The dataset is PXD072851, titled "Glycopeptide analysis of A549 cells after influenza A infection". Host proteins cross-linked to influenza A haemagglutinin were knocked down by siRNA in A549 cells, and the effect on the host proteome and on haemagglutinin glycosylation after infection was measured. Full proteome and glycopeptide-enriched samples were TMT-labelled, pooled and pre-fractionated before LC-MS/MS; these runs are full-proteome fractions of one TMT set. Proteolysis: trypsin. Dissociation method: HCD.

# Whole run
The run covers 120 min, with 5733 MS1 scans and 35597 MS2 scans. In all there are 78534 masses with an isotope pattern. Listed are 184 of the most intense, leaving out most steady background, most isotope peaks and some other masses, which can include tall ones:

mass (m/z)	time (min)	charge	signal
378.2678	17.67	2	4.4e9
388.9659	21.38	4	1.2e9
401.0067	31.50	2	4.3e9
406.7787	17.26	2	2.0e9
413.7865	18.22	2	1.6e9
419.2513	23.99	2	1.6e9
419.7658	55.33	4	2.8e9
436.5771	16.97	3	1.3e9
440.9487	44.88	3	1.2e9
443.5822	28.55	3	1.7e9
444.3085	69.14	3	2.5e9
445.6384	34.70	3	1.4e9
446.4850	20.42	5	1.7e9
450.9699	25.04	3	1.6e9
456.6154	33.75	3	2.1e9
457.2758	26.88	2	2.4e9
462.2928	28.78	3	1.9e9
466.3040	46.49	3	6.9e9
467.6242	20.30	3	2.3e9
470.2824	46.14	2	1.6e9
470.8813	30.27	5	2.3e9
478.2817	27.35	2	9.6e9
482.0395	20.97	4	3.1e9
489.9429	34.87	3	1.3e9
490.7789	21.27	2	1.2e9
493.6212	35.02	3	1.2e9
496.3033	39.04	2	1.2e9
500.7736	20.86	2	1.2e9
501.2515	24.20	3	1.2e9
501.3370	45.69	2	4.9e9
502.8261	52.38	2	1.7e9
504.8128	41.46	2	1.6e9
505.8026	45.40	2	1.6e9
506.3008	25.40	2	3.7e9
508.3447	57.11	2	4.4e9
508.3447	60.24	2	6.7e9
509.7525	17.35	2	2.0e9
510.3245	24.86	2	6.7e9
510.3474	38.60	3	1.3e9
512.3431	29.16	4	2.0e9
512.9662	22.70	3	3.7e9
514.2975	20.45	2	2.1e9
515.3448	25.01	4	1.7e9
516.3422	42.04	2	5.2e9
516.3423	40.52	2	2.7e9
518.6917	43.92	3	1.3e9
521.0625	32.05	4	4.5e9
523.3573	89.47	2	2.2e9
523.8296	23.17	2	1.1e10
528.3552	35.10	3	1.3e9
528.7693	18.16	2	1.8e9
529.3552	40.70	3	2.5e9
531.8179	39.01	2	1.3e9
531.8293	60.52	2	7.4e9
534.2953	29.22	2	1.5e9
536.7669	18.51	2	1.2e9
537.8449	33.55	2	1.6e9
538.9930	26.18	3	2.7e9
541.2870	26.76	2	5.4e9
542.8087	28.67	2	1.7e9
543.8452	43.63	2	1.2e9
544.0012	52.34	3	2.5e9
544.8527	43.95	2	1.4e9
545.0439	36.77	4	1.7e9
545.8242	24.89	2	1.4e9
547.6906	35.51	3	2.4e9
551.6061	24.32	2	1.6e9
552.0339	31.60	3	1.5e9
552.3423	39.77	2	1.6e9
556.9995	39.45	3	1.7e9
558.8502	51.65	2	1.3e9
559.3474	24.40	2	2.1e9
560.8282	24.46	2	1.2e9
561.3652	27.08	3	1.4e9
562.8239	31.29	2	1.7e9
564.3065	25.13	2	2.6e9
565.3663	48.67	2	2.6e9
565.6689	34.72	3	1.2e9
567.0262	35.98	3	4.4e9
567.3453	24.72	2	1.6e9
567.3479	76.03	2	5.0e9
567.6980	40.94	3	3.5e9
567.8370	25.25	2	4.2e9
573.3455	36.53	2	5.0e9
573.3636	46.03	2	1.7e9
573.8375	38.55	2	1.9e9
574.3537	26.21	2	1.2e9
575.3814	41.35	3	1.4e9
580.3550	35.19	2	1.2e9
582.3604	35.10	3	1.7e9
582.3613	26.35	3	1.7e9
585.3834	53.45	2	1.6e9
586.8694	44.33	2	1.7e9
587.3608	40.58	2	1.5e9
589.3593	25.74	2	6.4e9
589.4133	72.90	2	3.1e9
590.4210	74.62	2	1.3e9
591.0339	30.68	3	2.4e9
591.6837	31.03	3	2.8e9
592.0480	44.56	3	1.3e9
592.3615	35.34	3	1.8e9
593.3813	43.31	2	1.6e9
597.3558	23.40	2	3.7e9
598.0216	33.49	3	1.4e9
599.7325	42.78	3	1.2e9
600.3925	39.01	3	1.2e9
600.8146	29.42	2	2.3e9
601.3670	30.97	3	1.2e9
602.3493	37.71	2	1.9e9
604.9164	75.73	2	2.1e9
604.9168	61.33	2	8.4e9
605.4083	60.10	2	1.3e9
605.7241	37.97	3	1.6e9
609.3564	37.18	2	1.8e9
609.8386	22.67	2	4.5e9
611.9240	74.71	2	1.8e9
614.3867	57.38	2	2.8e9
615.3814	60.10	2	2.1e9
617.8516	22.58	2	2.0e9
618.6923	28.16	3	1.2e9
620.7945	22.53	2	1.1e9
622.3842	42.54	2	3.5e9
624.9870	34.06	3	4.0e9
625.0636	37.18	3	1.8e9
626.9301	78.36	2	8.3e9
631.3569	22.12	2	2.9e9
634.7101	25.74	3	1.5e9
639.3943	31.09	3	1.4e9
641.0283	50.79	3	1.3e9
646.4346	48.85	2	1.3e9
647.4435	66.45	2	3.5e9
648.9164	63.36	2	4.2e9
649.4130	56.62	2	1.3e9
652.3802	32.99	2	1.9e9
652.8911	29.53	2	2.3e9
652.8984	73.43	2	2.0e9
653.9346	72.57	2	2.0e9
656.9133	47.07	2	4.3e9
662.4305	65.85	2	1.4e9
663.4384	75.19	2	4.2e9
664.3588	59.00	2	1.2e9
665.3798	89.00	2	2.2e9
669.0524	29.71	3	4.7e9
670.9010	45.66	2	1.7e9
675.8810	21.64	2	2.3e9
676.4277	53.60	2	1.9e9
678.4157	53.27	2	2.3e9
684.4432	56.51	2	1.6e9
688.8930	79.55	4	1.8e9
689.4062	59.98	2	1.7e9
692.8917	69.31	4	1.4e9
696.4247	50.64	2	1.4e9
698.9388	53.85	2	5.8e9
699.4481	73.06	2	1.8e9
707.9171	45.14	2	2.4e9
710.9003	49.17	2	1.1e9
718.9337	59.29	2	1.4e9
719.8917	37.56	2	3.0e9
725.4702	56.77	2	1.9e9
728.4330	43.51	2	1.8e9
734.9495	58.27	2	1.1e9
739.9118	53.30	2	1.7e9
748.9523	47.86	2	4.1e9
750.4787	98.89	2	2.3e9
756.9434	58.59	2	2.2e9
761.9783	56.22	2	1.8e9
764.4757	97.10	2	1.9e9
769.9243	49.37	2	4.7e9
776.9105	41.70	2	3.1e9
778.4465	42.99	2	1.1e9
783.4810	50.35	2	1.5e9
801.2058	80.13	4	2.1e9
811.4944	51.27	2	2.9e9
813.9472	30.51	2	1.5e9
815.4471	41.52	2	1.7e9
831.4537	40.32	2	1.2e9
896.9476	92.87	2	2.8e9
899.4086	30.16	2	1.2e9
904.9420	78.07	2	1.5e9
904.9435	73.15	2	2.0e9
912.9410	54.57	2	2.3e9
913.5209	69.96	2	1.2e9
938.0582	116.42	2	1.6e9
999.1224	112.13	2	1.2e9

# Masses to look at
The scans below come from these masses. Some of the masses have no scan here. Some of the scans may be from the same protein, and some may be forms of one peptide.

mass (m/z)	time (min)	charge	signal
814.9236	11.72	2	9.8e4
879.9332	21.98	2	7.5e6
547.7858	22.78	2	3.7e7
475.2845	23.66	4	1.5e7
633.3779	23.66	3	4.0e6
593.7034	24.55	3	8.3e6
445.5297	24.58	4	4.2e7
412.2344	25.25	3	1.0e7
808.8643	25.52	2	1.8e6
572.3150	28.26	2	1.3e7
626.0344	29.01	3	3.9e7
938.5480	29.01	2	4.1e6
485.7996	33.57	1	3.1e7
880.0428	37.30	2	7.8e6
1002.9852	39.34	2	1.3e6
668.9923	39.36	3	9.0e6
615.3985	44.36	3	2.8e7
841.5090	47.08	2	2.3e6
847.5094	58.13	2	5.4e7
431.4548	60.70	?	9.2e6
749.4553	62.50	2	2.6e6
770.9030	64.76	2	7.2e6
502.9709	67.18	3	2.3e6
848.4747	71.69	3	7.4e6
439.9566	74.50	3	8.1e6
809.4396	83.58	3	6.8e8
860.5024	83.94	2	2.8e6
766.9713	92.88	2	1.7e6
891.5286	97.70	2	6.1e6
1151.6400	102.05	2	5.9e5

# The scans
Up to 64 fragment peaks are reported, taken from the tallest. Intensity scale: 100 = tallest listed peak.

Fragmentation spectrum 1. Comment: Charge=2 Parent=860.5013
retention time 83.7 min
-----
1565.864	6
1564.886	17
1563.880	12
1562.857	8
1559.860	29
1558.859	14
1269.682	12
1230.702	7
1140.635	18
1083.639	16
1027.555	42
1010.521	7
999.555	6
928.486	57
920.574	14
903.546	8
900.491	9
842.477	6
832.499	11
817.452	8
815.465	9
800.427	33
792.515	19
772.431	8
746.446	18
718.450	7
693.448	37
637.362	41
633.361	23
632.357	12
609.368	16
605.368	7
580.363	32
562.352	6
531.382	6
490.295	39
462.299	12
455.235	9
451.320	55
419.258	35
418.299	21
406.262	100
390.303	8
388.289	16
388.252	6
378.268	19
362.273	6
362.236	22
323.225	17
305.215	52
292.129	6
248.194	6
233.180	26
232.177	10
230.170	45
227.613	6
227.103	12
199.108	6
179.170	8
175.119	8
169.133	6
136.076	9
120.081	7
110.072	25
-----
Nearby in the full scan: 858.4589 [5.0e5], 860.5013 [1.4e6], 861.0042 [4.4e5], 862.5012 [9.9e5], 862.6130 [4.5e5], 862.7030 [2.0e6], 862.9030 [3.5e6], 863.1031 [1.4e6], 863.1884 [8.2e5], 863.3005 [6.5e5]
Labelled peaks:
b5	928.486
y1	451.320
tag ion	305.215
b6	1027.555
b3	637.362
b2	490.295
y3	693.448
b1	419.258
b4	800.427
y2	580.363
y4	792.515
b7	1140.635
a3	609.368
y6	1083.639
y5	920.574
b8	1269.682
a2	462.299
immonium Y	136.076
a5	900.491
y5-17	903.546
a4	772.431
y7	1230.702
immonium F	120.081
b6-17	1010.521
y2-18	562.352
int(YQ)	292.129
a6	999.555
y4-17(2+)	388.252
Top hit: [+304.2071]-NAFYQVIEK[+304.2071] [0.99]
Protein: Telomerase-binding protein EST1A (SMG6, Q86US8)

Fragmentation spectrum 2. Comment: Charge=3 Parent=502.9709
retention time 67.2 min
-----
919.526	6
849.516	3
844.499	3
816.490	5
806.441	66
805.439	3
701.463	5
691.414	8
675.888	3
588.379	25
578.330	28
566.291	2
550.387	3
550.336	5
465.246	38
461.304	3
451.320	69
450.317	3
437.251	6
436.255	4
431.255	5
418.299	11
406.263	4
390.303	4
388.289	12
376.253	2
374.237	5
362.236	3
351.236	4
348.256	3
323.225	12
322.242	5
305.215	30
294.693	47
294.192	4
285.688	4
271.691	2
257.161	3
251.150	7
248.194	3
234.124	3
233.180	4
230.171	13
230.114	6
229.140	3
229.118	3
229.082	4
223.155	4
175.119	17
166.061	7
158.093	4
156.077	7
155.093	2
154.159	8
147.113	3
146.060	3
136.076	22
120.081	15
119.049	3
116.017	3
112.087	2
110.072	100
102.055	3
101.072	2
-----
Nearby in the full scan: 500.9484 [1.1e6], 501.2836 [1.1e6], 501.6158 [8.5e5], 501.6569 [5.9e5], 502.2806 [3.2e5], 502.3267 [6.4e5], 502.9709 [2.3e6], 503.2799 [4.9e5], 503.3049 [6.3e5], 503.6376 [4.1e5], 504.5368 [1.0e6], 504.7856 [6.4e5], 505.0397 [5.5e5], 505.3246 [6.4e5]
Labelled peaks:
immonium H	110.072
y1	451.320
b4	806.441
y2(2+)	294.693
b1	465.246
tag ion	305.215
b2	578.330
y2	588.379
b3	691.414
int(IH)	251.150
b5	919.526
a1	437.251
a2	550.336
y4	816.490
y3	701.463
y3(2+)	351.236
int(IH-28)	223.155
int(LD)	229.118
Top hit: [+304.2071]-C[+57.0215]LLDIHK[+304.2071] [0.99]
Protein: Protein SHQ1 homolog (SHQ1, Q6PI26)

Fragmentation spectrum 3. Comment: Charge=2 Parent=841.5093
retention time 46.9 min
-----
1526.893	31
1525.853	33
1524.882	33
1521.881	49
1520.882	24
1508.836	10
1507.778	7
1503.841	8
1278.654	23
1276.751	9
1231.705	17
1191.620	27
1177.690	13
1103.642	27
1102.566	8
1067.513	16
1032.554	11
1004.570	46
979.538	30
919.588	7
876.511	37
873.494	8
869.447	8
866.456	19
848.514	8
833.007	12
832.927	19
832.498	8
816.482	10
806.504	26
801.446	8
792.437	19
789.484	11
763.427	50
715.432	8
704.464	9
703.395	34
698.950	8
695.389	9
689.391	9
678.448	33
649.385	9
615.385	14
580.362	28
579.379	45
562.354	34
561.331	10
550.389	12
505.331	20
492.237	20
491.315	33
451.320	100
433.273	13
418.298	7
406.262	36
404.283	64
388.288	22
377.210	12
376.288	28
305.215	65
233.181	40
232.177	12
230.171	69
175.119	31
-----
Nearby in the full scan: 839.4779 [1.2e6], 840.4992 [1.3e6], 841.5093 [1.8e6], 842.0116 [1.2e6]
Labelled peaks:
y1	451.320
tag ion	305.215
b5	763.427
b7	1004.570
y2	579.379
b6	876.511
b1	406.262
b3	562.354
y3	678.448
b8	1103.642
y4	806.504
b2	505.331
b9	1231.705
y8	1177.690
precursor-18(2+) M+1	833.007
y4-17	789.484
b4	649.385
y9	1276.751
precursor-18(2+)	832.498
a6	848.514
y5	919.588
Top hit: [+304.2071]-TVGSNIQVQK[+304.2071] [0.99]
Protein: Oligophrenin-1 (OPHN1, O60890)

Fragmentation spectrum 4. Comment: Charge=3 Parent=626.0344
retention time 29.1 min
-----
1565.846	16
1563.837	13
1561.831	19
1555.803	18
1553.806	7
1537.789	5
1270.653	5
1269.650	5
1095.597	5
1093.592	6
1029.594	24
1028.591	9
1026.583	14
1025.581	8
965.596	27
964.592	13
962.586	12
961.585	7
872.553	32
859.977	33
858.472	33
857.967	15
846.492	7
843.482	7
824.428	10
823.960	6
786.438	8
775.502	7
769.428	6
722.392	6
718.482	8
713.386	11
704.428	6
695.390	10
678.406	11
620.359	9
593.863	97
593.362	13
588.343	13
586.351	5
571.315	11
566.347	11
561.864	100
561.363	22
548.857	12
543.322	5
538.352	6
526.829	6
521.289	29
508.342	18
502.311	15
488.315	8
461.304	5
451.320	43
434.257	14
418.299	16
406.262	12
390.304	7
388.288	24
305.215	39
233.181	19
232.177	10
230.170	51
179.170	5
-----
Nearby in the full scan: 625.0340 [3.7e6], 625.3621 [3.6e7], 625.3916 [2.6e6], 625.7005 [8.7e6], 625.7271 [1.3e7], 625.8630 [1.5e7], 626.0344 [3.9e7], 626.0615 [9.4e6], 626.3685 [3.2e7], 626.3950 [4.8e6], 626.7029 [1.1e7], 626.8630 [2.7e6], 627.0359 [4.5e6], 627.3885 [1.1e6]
Labelled peaks:
y1	451.320
tag ion	305.215
b2	521.289
b1	406.262
b7(2+)	713.386
y2	566.347
y6(2+)	678.406
y4	824.428
y3	695.390
b3	620.359
b4(2+)	526.829
Top hit: [+304.2071]-TDVK[+304.2071]EEDK[+304.2071] [0.90]
Protein: Histone deacetylase 2 (HDAC2, Q92769)

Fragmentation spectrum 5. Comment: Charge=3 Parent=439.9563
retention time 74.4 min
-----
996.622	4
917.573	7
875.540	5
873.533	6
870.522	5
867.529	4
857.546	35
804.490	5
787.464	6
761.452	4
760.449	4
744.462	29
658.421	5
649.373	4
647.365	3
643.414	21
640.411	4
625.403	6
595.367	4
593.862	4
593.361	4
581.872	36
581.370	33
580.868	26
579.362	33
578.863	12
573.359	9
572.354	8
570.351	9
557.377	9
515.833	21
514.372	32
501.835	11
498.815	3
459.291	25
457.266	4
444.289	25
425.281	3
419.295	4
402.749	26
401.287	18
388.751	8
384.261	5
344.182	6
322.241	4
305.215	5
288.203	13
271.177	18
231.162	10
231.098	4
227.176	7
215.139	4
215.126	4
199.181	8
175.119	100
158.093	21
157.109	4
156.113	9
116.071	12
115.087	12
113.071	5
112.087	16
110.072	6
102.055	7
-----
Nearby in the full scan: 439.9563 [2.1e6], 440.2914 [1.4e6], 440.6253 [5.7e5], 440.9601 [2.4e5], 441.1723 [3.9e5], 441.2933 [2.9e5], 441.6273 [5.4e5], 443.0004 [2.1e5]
Labelled peaks:
y1	175.119
y7	857.546
y4	514.372
y6	744.462
b4(2+)	402.749
b5(2+)	459.291
y5	643.414
b6(2+)	515.833
y1-17	158.093
y2-17	271.177
y3	401.287
immonium R-17	112.087
y2	288.203
b1(2+)	231.162
b2-17	557.377
int(LL-28)	199.181
immonium E	102.055
int(LL)	227.176
b5	917.573
b4-17	787.464
y5-18	625.403
int(LTE)	344.182
b3-17	658.421
y3-17	384.261
b4	804.490
tag ion	305.215
y1-18	157.109
int(TE)	231.098
int(LT)	215.139
int(LTEL)	457.266
Top hit: [+304.2071]-RLTELLLR [0.99]
Protein: NADPH:adrenodoxin oxidoreductase, mitochondrial (FDXR, P22570)

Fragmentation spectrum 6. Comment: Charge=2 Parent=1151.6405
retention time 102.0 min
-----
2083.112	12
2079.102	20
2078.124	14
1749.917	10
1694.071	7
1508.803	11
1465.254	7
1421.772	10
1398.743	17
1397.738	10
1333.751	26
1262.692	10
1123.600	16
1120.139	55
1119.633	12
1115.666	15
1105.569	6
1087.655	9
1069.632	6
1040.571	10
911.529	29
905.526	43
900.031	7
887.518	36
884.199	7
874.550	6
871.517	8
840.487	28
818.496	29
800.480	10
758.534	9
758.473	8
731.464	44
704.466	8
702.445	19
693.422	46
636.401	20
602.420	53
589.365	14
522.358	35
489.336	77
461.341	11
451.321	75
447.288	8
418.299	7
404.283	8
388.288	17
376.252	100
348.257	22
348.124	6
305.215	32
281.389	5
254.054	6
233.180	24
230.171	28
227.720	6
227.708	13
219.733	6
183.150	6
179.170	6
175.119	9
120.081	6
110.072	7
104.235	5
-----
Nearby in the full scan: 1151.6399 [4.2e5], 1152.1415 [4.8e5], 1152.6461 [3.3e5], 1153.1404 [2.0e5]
Labelled peaks:
b1	376.252
b2	489.336
y1	451.321
b3	602.420
y4	693.422
b4	731.464
b6	905.526
b6-18	887.518
y2	522.358
tag ion	305.215
b5	818.496
y6	911.529
y5	840.487
y10-64	1333.751
a1	348.257
y3	636.401
y10 M+1	1398.743
y8-64	1123.600
b8	1115.666
precursor-64(2+)	1119.633
a2	461.341
y7	1040.571
y10	1397.738
b9	1262.692
b5-18	800.480
int(M[+15.9949]EA)	348.124
immonium F	120.081
Top hit: [+304.2071]-AILESSPIM[+15.9949]EAFGNAK[+304.2071] [0.99]
Protein: Unconventional myosin-X (MYO10, Q9HD67)

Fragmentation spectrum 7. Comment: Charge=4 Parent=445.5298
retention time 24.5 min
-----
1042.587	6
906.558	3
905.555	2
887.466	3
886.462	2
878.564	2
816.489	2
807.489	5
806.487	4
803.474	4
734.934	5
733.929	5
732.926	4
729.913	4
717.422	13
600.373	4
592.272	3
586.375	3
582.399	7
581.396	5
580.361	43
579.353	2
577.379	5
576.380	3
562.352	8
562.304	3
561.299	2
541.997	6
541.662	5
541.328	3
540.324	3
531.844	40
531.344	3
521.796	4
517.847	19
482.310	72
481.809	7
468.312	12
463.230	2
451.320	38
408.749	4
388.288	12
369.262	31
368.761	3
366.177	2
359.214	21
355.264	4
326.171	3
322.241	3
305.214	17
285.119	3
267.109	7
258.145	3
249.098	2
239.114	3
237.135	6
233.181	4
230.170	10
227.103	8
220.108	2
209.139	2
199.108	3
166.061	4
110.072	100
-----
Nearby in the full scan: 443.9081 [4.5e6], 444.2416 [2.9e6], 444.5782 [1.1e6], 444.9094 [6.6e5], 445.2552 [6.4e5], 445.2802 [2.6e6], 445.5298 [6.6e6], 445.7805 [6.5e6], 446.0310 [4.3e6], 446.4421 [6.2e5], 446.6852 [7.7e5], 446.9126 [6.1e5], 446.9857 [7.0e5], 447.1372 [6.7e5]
Labelled peaks:
immonium H	110.072
b3(2+)	482.310
y2	580.361
b4(2+)	531.844
y1	451.320
b1(2+)	369.262
y3(2+)	359.214
tag ion	305.214
y3	717.422
int(PE)	227.103
y2-18	562.352
int(HE)	267.109
int(VH)	237.135
y6	1042.587
y6(2+)	521.796
y4(2+)	408.749
b5(2+)	600.373
int(HE-28)	239.114
int(PE-28)	199.108
int(PEVHE)	592.272
int(PEV)	326.171
int(HE-18)	249.098
int(EVH)	366.177
int(VH-28)	209.139
y4	816.489
int(PEVH)	463.230
Top hit: [+304.2071]-K[+304.2071]PEVHEK[+304.2071] [0.99]
Protein: Calmin (CLMN, Q96JQ2)

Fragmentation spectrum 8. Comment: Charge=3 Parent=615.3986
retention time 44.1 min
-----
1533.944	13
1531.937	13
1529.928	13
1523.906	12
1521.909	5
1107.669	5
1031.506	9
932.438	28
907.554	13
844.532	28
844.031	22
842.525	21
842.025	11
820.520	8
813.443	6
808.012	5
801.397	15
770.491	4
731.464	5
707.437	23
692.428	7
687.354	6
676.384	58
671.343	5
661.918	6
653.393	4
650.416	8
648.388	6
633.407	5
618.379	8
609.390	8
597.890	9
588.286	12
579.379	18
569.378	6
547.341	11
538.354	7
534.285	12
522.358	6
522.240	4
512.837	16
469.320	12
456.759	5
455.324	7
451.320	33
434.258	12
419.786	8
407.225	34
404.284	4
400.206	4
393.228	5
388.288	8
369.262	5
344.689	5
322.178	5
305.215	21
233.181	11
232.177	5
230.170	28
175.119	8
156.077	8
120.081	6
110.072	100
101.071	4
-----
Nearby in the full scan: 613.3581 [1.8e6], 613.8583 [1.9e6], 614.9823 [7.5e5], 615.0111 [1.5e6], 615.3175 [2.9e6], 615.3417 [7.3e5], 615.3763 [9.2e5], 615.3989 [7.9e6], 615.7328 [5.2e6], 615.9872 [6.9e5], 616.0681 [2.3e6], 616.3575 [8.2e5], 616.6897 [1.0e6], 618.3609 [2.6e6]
Labelled peaks:
y1	451.320
tag ion	305.215
b4(2+)	512.837
y5	907.554
b3(2+)	469.320
precursor-18(3+)	609.390
y4	820.520
y7	1107.669
b1(2+)	369.262
immonium Q	101.071
Top hit: [+304.2071]-K[+304.2071]SLSQQLK[+304.2071] [0.45]
Protein: FERM and PDZ domain-containing protein 3 (FRMPD3, Q5JV73), if the peptide is right

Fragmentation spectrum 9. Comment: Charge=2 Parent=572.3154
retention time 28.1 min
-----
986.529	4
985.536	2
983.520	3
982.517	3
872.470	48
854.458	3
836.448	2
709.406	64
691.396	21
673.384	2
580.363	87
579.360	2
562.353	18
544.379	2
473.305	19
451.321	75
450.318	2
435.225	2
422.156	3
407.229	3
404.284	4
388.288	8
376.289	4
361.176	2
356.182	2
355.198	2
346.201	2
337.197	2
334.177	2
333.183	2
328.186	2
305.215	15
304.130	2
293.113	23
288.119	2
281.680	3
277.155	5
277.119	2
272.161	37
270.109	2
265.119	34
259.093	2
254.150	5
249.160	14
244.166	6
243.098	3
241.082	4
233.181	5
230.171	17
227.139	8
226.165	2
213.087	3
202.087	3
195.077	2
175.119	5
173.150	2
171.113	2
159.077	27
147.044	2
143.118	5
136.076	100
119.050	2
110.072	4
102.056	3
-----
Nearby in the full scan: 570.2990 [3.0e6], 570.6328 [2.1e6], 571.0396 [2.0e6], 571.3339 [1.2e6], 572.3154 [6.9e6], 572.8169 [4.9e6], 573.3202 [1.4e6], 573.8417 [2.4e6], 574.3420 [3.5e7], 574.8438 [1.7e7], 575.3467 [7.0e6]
Labelled peaks:
immonium Y	136.076
y2	580.363
y1	451.321
y3	709.406
y4	872.470
b3	272.161
int(YE-28)	265.119
b2	159.077
int(YE)	293.113
y3-18	691.396
y2-18	562.353
tag ion	305.215
int(IY-28)	249.160
a3	244.166
int(GI-28)	143.118
b3-18	254.150
int(IY)	277.155
int(EE-18)	241.082
immonium E	102.056
a4	407.229
y4-18	854.458
int(YEE)	422.156
int(EE)	259.093
int(GIY)	334.177
b4	435.225
int(GI)	171.113
Top hit: TGIYEEK[+304.2071] [0.95]
Protein: Calnexin (CANX, P27824)

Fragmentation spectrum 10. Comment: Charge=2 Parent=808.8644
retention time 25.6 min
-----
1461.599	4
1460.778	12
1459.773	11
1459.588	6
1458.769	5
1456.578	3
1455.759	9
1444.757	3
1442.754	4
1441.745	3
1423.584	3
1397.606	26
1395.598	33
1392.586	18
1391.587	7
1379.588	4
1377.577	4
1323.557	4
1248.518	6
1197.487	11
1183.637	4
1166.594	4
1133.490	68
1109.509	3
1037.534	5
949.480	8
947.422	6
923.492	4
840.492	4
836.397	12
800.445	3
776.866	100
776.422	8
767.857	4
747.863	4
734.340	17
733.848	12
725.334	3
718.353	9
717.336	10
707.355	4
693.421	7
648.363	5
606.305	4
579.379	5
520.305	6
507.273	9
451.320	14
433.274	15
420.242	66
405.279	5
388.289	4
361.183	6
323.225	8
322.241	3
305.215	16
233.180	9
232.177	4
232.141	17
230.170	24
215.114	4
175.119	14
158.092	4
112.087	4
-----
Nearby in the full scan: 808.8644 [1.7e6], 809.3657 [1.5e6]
Labelled peaks:
precursor-64(2+)	776.866
y10-64	1133.490
b1	420.242
y2	232.141
tag ion	305.215
y1	175.119
b5	836.397
y10	1197.487
y6-64	717.336
b6	949.480
y8-64	947.422
y3	361.183
b4	707.355
b3	606.305
y1-17	158.092
y2-17	215.114
immonium R-17	112.087
b7	1109.509
Top hit: [+304.2071]-N[+0.9840]GETELC[+57.0215]M[+15.9949]EGR [0.99]
Protein: Activator of 90 kDa heat shock protein ATPase homolog 1 (AHSA1, O95433)

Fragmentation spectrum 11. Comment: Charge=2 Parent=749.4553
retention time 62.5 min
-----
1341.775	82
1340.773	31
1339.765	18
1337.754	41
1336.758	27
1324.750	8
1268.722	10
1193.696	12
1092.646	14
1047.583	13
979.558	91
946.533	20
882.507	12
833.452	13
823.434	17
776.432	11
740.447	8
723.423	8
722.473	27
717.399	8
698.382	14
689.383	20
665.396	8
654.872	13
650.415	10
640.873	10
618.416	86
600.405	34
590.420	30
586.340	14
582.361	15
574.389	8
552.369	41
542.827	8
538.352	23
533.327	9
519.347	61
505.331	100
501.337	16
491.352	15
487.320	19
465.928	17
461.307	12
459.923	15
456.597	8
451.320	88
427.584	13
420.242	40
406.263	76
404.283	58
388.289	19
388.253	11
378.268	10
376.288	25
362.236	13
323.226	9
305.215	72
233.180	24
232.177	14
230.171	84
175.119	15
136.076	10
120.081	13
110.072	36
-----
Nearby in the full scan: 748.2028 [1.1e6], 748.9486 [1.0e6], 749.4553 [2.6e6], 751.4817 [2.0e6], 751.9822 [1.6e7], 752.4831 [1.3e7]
Labelled peaks:
y6	979.558
y1	451.320
b1	406.263
tag ion	305.215
b2	519.347
y2	552.369
y4	722.473
b6	946.533
b2-18	501.337
a2	491.352
y7	1092.646
b7	1047.583
b5	833.452
y5	882.507
b4	776.432
a1	378.268
precursor-18(2+)	740.447
Top hit: [+304.2071]-TLPC[+57.0215]GLTK[+304.2071] [0.99]
Protein: Laminin subunit gamma-2 (LAMC2, Q13753)

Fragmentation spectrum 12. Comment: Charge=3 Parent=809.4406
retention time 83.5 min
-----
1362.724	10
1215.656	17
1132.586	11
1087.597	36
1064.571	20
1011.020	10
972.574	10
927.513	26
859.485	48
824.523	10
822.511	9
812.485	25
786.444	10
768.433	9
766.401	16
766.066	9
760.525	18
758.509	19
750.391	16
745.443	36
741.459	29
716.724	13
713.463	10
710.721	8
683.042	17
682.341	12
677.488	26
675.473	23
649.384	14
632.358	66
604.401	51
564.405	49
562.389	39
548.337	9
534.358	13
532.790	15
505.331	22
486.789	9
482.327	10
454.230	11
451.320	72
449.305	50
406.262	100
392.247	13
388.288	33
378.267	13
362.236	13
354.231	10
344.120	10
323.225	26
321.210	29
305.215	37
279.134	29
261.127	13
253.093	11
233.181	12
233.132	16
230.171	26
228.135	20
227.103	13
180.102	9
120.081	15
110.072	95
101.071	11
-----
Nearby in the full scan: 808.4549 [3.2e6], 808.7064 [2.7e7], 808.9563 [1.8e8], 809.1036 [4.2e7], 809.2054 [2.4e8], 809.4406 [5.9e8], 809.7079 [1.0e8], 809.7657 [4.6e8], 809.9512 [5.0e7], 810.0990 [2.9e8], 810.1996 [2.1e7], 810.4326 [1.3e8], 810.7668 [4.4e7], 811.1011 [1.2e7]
Labelled peaks:
b1	406.262
immonium H	110.072
b3	632.358
b5	859.485
tag ion	305.215
b4	745.443
b7	1087.597
y2	279.134
y5	927.513
y4	812.485
y6	1064.571
b8	1215.656
b10(2+)	750.391
y6(2+)	532.790
immonium F	120.081
int(DK[+304.2071]T)	649.384
a1	378.267
int(PELNLD)	682.341
int(PELN)	454.230
immonium Q	101.071
b6	972.574
b9	1362.724
y14(2+)	1011.020
int(HDK[+304.2071]T)	786.444
Top hit: [+304.2071]-TPELNLDQFHDK[+304.2071]TPY [0.90]
Protein: Calnexin (CANX, P27824)

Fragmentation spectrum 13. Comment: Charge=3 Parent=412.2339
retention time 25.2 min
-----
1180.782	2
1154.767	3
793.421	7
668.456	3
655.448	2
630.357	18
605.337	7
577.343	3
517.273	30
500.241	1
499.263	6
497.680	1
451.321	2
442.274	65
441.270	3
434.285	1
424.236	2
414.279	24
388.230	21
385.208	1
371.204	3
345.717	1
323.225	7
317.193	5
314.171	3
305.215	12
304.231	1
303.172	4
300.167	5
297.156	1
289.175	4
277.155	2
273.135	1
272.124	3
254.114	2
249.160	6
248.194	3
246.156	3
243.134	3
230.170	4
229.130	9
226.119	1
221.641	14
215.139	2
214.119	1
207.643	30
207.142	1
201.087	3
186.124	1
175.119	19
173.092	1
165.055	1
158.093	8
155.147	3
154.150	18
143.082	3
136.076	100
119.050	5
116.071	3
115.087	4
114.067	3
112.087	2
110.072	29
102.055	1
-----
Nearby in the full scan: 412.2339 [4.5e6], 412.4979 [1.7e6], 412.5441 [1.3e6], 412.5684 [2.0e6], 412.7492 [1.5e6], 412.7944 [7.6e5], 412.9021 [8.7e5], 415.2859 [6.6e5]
Labelled peaks:
immonium Y	136.076
b1	442.274
y5	517.273
immonium H	110.072
a1	414.279
y4	388.230
y1	175.119
y6	630.357
b1(2+)	221.641
tag ion	305.215
y2-17	229.130
y1-17	158.093
b2	605.337
y7	793.421
int(YL-28)	249.160
y5-18	499.263
y3	317.193
y3-17	300.167
b2(2+)	303.172
int(AA-28)	115.087
int(LE)	243.134
a2	577.343
int(EAA)	272.124
int(AA)	143.082
y2	246.156
int(LEA)	314.171
y4-17	371.204
int(EA)	201.087
immonium R-17	112.087
int(LE-28)	215.139
int(YL)	277.155
int(EAA-18)	254.114
b4(2+)	424.236
int(AAA)	214.119
y5-17	500.241
int(LEAA)	385.208
immonium E	102.055
int(EA-28)	173.092
Top hit: [+304.2071]-HYLEAAAR [0.99]
Protein: UPF0711 protein C18orf21 (C18orf21, Q32NC0)

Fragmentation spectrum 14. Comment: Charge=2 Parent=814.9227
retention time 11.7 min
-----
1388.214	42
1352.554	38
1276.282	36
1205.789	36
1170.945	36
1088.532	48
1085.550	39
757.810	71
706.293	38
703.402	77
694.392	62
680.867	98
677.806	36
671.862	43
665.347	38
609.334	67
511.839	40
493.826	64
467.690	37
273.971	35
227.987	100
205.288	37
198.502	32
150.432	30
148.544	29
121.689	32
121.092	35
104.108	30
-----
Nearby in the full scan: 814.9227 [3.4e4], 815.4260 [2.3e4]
Labelled peaks: no assignments
Top hit: not identified

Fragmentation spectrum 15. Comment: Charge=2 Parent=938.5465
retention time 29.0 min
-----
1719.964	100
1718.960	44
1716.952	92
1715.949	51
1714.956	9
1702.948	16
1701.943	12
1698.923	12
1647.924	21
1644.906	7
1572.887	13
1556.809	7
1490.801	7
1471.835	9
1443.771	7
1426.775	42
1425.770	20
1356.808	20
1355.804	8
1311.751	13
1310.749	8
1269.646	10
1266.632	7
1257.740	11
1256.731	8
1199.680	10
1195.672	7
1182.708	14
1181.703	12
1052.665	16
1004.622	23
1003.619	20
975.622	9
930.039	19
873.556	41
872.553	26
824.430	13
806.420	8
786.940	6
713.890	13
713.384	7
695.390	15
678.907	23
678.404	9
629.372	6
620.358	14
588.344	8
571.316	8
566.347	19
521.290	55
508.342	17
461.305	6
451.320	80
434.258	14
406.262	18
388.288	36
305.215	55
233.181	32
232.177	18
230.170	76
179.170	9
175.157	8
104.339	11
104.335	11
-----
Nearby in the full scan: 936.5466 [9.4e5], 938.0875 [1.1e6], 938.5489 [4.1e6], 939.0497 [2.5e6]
The same neutral mass as scan 4, in a different charge state and at about the same time. The peaks in common include that scan's b2, b3, b7(2+), y1, y2, y3, y4 and y6(2+).
Labelled peaks:
y1	451.320
b2	521.290
tag ion	305.215
b7	1425.770
y2	566.347
precursor-17(2+)	930.039
b1	406.262
b4	1052.665
y3	695.390
b5 M+1	1182.708
b3	620.358
b6 M+1	1311.751
y4	824.430
b5	1181.703
y5 M+1	1257.740
y6(2+)	678.404
b6	1310.749
y6	1355.804
y5	1256.731
y4-18	806.420
b7(2+)	713.384
Top hit: [+304.2071]-TDVK[+304.2071]EEDK[+304.2071] [0.99]
Protein: Histone deacetylase 2 (HDAC2, Q92769)

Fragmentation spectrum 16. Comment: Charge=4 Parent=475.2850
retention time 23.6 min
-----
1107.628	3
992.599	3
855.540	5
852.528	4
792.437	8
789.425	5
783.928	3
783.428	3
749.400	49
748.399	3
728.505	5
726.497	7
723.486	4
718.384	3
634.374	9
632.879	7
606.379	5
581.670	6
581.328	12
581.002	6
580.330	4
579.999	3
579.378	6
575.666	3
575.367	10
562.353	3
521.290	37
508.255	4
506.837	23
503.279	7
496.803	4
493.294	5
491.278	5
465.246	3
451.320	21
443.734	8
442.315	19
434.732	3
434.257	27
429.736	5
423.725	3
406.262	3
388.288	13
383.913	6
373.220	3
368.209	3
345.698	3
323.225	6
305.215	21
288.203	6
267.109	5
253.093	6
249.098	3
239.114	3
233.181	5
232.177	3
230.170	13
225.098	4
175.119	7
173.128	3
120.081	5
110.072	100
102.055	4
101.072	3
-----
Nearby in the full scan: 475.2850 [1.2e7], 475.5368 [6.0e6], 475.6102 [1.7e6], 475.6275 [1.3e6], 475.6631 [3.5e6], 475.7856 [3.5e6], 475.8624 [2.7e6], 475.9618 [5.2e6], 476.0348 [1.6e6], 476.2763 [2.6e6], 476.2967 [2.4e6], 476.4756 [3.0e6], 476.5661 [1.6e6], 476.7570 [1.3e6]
Labelled peaks:
immonium H	110.072
b4	749.400
b2	521.290
b1	434.257
y3(2+)	506.837
tag ion	305.215
y1	451.320
y2(2+)	442.315
y4(2+)	575.367
b3	634.374
b5(2+)	443.734
b2-18	503.279
y5(2+)	632.879
int(DH)	253.093
y4(3+)	383.913
int(HE)	267.109
a2	493.294
a3	606.379
int(DH-28)	225.098
b6(2+)	508.255
immonium E	102.055
a1	406.262
b5-18(2+)	434.732
int(EK[+304.2071])	562.353
int(HE-28)	239.114
int(HE-18)	249.098
Top hit: [+304.2071]-ESIDHEK[+304.2071]K[+304.2071] [0.99]
Protein: Ribosomal protein S6 kinase alpha-3 (RPS6KA3, P51812)

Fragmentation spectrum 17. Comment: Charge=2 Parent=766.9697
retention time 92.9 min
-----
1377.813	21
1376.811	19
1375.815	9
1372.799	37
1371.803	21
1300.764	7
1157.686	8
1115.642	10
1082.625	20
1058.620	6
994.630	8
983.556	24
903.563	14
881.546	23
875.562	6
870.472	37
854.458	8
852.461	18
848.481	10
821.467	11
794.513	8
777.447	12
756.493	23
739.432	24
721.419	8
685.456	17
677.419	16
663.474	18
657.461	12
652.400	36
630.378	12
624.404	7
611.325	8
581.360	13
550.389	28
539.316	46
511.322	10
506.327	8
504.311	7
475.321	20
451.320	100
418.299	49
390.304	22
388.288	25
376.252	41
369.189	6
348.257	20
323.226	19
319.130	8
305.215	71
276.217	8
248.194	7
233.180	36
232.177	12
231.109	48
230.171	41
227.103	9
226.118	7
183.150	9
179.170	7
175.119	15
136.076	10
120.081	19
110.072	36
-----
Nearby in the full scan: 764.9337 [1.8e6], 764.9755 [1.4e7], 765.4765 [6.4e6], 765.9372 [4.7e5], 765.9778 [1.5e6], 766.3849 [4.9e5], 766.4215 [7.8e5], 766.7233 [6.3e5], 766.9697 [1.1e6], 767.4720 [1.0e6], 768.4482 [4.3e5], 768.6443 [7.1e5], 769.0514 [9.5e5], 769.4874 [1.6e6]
Labelled peaks:
y1	451.320
tag ion	305.215
b2	539.316
b1	376.252
b5	870.472
b3	652.400
y2	550.389
b6	983.556
b4	739.432
y5	881.546
a1	348.257
b7	1082.625
y3	663.474
b5-18	852.461
immonium Y	136.076
a2	511.322
b4-18	721.419
y4	794.513
y7	1157.686
y6	994.630
a3	624.404
Top hit: [+304.2071]-AYISMIVK[+304.2071] [0.99]
Protein: Unconventional myosin-X (MYO10, Q9HD67)

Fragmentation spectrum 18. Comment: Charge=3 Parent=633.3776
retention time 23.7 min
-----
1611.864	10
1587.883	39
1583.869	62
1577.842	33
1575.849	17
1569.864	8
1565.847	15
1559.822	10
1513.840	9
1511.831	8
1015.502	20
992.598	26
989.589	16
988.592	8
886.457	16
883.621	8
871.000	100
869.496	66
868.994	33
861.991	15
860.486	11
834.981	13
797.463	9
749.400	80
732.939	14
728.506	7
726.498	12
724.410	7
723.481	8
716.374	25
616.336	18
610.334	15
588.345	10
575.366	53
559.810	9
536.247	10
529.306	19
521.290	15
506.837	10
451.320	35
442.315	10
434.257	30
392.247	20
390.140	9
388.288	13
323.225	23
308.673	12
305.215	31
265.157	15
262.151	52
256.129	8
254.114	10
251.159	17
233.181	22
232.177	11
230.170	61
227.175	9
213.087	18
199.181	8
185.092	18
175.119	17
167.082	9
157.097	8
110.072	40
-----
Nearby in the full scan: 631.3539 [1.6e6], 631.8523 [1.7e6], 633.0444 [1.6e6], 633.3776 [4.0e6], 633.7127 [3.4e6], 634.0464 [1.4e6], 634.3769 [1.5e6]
The same neutral mass as scan 16, in a different charge state and at about the same time. Shared peaks include that scan's b1, b2, b4, y1, y2(2+), y3(2+) and y4(2+).
Labelled peaks:
b4	749.400
y4(2+)	575.366
immonium H	110.072
y1	451.320
tag ion	305.215
b1	434.257
b6	1015.502
b5	886.457
b2	521.290
y7(2+)	732.939
y3(2+)	506.837
y2(2+)	442.315
y2	883.621
b7(2+)	724.410
Top hit: [+304.2071]-ESIDHEK[+304.2071]K[+304.2071] [0.99]
Protein: Ribosomal protein S6 kinase alpha-3 (RPS6KA3, P51812)

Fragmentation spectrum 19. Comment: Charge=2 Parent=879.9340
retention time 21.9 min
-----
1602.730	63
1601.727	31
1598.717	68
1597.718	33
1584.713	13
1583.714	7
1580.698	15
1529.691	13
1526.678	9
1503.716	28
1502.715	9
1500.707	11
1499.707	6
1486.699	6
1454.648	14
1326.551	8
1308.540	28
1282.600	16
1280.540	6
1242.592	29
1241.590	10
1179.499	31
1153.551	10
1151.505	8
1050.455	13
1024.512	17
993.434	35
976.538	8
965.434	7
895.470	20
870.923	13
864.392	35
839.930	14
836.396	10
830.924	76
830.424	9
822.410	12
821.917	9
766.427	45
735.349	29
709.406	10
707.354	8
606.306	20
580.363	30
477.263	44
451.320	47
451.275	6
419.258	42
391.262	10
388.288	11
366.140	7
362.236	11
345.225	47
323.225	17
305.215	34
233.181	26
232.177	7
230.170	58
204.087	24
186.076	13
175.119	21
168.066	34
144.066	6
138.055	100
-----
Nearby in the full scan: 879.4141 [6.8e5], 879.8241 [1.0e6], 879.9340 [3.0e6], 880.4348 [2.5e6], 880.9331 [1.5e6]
Labelled peaks:
y1	451.320
y4	766.427
b2	477.263
b6	993.434
b5	864.392
tag ion	305.215
b8	1179.499
y2	580.363
b4	735.349
b9	1308.540
b3	606.306
y5	895.470
y6	1024.512
y8	1282.600
b7	1050.455
precursor-18(2+)	870.923
b1	362.236
a5	836.396
y3	709.406
y7	1153.551
a4	707.354
a8	1151.505
a6	965.434
a9	1280.540
Top hit: [+304.2071]-GDEEEEGEEK[+304.2071] [0.99]
Protein: Calnexin (CANX, P27824)

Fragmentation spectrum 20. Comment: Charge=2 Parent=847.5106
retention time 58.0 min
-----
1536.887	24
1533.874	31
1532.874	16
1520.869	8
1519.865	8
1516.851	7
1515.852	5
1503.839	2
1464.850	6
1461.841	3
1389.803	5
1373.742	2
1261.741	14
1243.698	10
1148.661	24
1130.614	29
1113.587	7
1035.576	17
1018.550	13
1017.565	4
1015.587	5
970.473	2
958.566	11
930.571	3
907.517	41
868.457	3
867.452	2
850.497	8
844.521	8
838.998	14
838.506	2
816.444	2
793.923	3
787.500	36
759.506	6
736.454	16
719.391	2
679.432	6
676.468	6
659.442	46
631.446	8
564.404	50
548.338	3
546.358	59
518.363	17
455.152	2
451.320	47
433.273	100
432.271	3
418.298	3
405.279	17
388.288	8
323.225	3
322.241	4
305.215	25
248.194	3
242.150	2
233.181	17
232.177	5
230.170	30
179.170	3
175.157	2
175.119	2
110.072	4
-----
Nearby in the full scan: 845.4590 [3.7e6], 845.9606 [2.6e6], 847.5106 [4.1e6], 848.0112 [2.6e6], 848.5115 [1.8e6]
Labelled peaks:
b1	433.273
b2	546.358
y2	564.404
y1	451.320
b3	659.442
y6	907.517
b4	787.500
b8	1130.614
tag ion	305.215
y8	1148.661
y7	1035.576
a2	518.363
a1	405.279
y4	736.454
y9	1261.741
precursor-17(2+)	838.998
y7-17	1018.550
b6	958.566
b9	1243.698
y5	850.497
a3	631.446
b5	844.521
b8-17	1113.587
y3	679.432
a4	759.506
b7	1015.587
y7-18	1017.565
a6	930.571
int(LQ)	242.150
precursor-18(2+)	838.506
Top hit: [+304.2071]-QILQGNGDLK[+304.2071] [0.99]
Protein: Ubiquitin carboxyl-terminal hydrolase 9X (USP9X, Q93008) (or a close relative)

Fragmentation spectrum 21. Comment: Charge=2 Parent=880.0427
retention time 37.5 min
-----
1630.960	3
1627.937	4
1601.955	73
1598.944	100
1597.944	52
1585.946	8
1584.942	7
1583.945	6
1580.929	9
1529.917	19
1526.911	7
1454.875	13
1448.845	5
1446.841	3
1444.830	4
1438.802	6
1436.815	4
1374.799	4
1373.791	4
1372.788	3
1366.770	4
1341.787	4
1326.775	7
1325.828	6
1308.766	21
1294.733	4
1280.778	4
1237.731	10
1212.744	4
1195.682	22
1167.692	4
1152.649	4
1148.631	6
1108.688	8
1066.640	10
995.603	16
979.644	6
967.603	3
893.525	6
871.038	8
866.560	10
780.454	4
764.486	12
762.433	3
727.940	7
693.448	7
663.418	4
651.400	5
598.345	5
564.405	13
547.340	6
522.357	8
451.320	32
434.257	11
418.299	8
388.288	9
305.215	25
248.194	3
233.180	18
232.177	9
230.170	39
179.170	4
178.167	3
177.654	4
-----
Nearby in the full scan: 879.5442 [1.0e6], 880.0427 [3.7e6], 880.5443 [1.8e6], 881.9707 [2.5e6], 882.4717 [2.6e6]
Labelled peaks:
y1	451.320
tag ion	305.215
b5	1195.682
b6	1308.766
b3	995.603
y2	564.405
y4	764.486
b1	434.257
b4	1066.640
b2	866.560
precursor-18(2+)	871.038
y3	693.448
y6	1325.828
y5	893.525
b5(2+)	598.345
a6	1280.778
y6(2+)	663.418
a5	1167.692
a3	967.603
int(K[+304.2071]EAE)	762.433
Top hit: [+304.2071]-EK[+304.2071]EAELK[+304.2071] [0.99]
Protein: Septin-11 (SEPTIN11, Q9NVA2) (or a close relative)
Probable second peptide in the scan: [+304.2071]-LEK[+304.2071]EEAK[+304.2071] (2+, m/z 880.04): y2 522.357, b2 547.340, y3 651.400, b3 979.644, b4 1108.688, y5 1212.744, b5 1237.731, y6 1341.787

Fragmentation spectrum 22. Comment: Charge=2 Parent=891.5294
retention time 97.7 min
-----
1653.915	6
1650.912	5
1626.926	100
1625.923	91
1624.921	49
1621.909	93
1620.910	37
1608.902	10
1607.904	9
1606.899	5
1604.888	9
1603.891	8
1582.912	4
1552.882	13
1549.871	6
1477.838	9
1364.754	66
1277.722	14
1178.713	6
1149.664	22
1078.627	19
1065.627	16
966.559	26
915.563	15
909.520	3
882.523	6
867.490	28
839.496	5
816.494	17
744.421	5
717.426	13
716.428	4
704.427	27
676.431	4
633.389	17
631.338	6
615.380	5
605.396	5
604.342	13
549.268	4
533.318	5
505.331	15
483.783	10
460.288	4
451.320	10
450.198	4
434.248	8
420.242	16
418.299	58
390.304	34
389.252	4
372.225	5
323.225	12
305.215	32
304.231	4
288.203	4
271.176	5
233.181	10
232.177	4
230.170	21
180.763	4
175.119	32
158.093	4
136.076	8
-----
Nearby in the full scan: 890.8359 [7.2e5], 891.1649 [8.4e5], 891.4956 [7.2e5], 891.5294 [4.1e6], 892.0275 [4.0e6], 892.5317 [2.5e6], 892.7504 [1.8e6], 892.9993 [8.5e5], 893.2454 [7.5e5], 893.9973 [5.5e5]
Labelled peaks:
y13	1364.754
b1	418.299
a1	390.304
y1	175.119
tag ion	305.215
b5	867.490
b4	704.427
b6	966.559
y11	1149.664
y10	1078.627
y8	816.494
b3	633.389
b7	1065.627
b2	505.331
y9	915.563
y12	1277.722
y7	717.426
y6	604.342
immonium Y	136.076
precursor-18(2+)	882.523
b8	1178.713
y2-17	271.176
a3	605.396
b3-18	615.380
a5	839.496
y3-17	372.225
y3	389.252
a4	676.431
y1-17	158.093
int(SQAY)	450.198
y4	460.288
y2	288.203
Top hit: [+304.2071]-ISQAYVVLGSATLR [0.99]
Protein: DnaJ homolog subfamily C member 30, mitochondrial (DNAJC30, Q96LL9)

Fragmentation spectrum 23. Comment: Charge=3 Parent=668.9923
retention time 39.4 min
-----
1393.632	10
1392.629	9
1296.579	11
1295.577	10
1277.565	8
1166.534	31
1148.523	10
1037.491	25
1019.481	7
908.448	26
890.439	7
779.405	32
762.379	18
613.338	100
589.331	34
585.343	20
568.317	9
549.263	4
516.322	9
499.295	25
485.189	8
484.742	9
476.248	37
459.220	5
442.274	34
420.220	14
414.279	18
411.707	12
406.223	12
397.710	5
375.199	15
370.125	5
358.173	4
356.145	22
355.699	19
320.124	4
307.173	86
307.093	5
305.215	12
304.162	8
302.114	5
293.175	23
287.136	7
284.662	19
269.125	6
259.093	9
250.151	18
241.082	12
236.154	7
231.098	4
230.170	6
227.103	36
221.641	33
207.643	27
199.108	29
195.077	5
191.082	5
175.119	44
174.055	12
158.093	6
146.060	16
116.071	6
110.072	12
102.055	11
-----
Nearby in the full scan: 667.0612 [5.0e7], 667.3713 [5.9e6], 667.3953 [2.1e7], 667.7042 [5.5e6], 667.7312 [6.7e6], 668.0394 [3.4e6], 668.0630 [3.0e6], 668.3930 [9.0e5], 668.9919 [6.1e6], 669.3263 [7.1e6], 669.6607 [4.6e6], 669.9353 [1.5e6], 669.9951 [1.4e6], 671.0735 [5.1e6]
Labelled peaks:
b3	613.338
b3(2+)	307.173
y1	175.119
y4	476.248
int(PE)	227.103
b1	442.274
y5	589.331
b1(2+)	221.641
y6	779.405
y9	1166.534
int(PE-28)	199.108
y7	908.448
b2	499.295
y8	1037.491
int(PEE)	356.145
a3	585.343
b4(2+)	355.699
b2(2+)	250.151
y6-17	762.379
a1	414.279
y3	375.199
b5(2+)	420.220
int(EE-18)	241.082
immonium H	110.072
b5-17(2+)	411.707
tag ion	305.215
y10 M+1	1296.579
immonium E	102.055
y11 M+1	1393.632
y9-18	1148.523
y10	1295.577
int(EE)	259.093
b6(2+)	484.742
y11	1392.629
y10-18	1277.565
y2	304.162
int(PEEE)	485.189
y2-17	287.136
y7-18	890.439
y8-18	1019.481
int(GNP)	269.125
y1-17	158.093
y4-17	459.220
int(EW[+3.9949]-18)	302.114
int(EW[+3.9949])	320.124
y3-17	358.173
b7(2+)	549.263
int(EE-28)	231.098
Top hit: [+304.2071]-HGNPEEEEW[+3.9949]LTAER [0.90]
Protein: Ubiquitin carboxyl-terminal hydrolase 9X (USP9X, Q93008)

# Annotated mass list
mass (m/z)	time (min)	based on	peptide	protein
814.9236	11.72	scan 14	no label	-
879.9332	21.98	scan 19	[+304.2071]-GDEEEEGEEK[+304.2071]	CANX
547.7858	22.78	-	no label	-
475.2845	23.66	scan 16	[+304.2071]-ESIDHEK[+304.2071]K[+304.2071]	RPS6KA3
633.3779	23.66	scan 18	[+304.2071]-ESIDHEK[+304.2071]K[+304.2071]	RPS6KA3
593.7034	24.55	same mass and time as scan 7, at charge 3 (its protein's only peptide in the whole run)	[+304.2071]-K[+304.2071]PEVHEK[+304.2071]	CLMN (rests on one peptide)
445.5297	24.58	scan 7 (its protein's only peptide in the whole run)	[+304.2071]-K[+304.2071]PEVHEK[+304.2071]	CLMN (rests on one peptide)
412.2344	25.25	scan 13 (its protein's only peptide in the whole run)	[+304.2071]-HYLEAAAR	C18orf21 (rests on one peptide)
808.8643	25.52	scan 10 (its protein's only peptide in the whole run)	[+304.2071]-N[+0.9840]GETELC[+57.0215]M[+15.9949]EGR	AHSA1 (rests on one peptide)
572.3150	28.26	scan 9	TGIYEEK[+304.2071]	CANX
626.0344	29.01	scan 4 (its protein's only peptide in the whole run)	[+304.2071]-TDVK[+304.2071]EEDK[+304.2071]	HDAC2 (rests on one peptide)
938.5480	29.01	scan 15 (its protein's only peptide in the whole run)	[+304.2071]-TDVK[+304.2071]EEDK[+304.2071]	HDAC2 (rests on one peptide)
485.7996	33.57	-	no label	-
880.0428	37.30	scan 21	[+304.2071]-EK[+304.2071]EAELK[+304.2071]	SEPTIN11 (or a close relative)
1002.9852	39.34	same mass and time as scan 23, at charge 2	[+304.2071]-HGNPEEEEW[+3.9949]LTAER	USP9X
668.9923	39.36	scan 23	[+304.2071]-HGNPEEEEW[+3.9949]LTAER	USP9X
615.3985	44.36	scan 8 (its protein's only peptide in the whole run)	[+304.2071]-K[+304.2071]SLSQQLK[+304.2071] (only a guess)	FRMPD3, if the peptide is right (rests on one peptide)
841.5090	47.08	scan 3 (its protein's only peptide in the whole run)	[+304.2071]-TVGSNIQVQK[+304.2071]	OPHN1 (rests on one peptide)
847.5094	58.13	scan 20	[+304.2071]-QILQGNGDLK[+304.2071]	USP9X (or a close relative)
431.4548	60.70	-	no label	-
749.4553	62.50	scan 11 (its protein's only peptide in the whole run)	[+304.2071]-TLPC[+57.0215]GLTK[+304.2071]	LAMC2 (rests on one peptide)
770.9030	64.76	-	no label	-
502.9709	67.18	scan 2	[+304.2071]-C[+57.0215]LLDIHK[+304.2071]	SHQ1
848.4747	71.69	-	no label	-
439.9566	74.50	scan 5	[+304.2071]-RLTELLLR	FDXR
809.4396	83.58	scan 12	[+304.2071]-TPELNLDQFHDK[+304.2071]TPY	CANX
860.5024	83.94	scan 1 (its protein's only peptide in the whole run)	[+304.2071]-NAFYQVIEK[+304.2071]	SMG6 (rests on one peptide)
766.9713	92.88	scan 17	[+304.2071]-AYISMIVK[+304.2071]	MYO10
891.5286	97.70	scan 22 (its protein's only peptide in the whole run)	[+304.2071]-ISQAYVVLGSATLR	DNAJC30 (rests on one peptide)
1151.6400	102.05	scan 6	[+304.2071]-AILESSPIM[+15.9949]EAFGNAK[+304.2071]	MYO10

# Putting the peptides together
- Scans 6 and 17: 2 peptides of Unconventional myosin-X (MYO10, Q9HD67). These scans cover residues 196-211 and 2035-2042 of its 2058 residues.
- Scans 9, 12 and 19: 3 peptides of Calnexin (CANX, P27824). These scans cover residues 171-185, 211-217 and 538-547 of its 592 residues.
- Scans 20 and 23: 2 peptides of Ubiquitin carboxyl-terminal hydrolase 9X (USP9X, Q93008). These scans cover residues 372-385 and 2403-2412 of its 2554 residues. 1 of the peptides could also come from a close relative.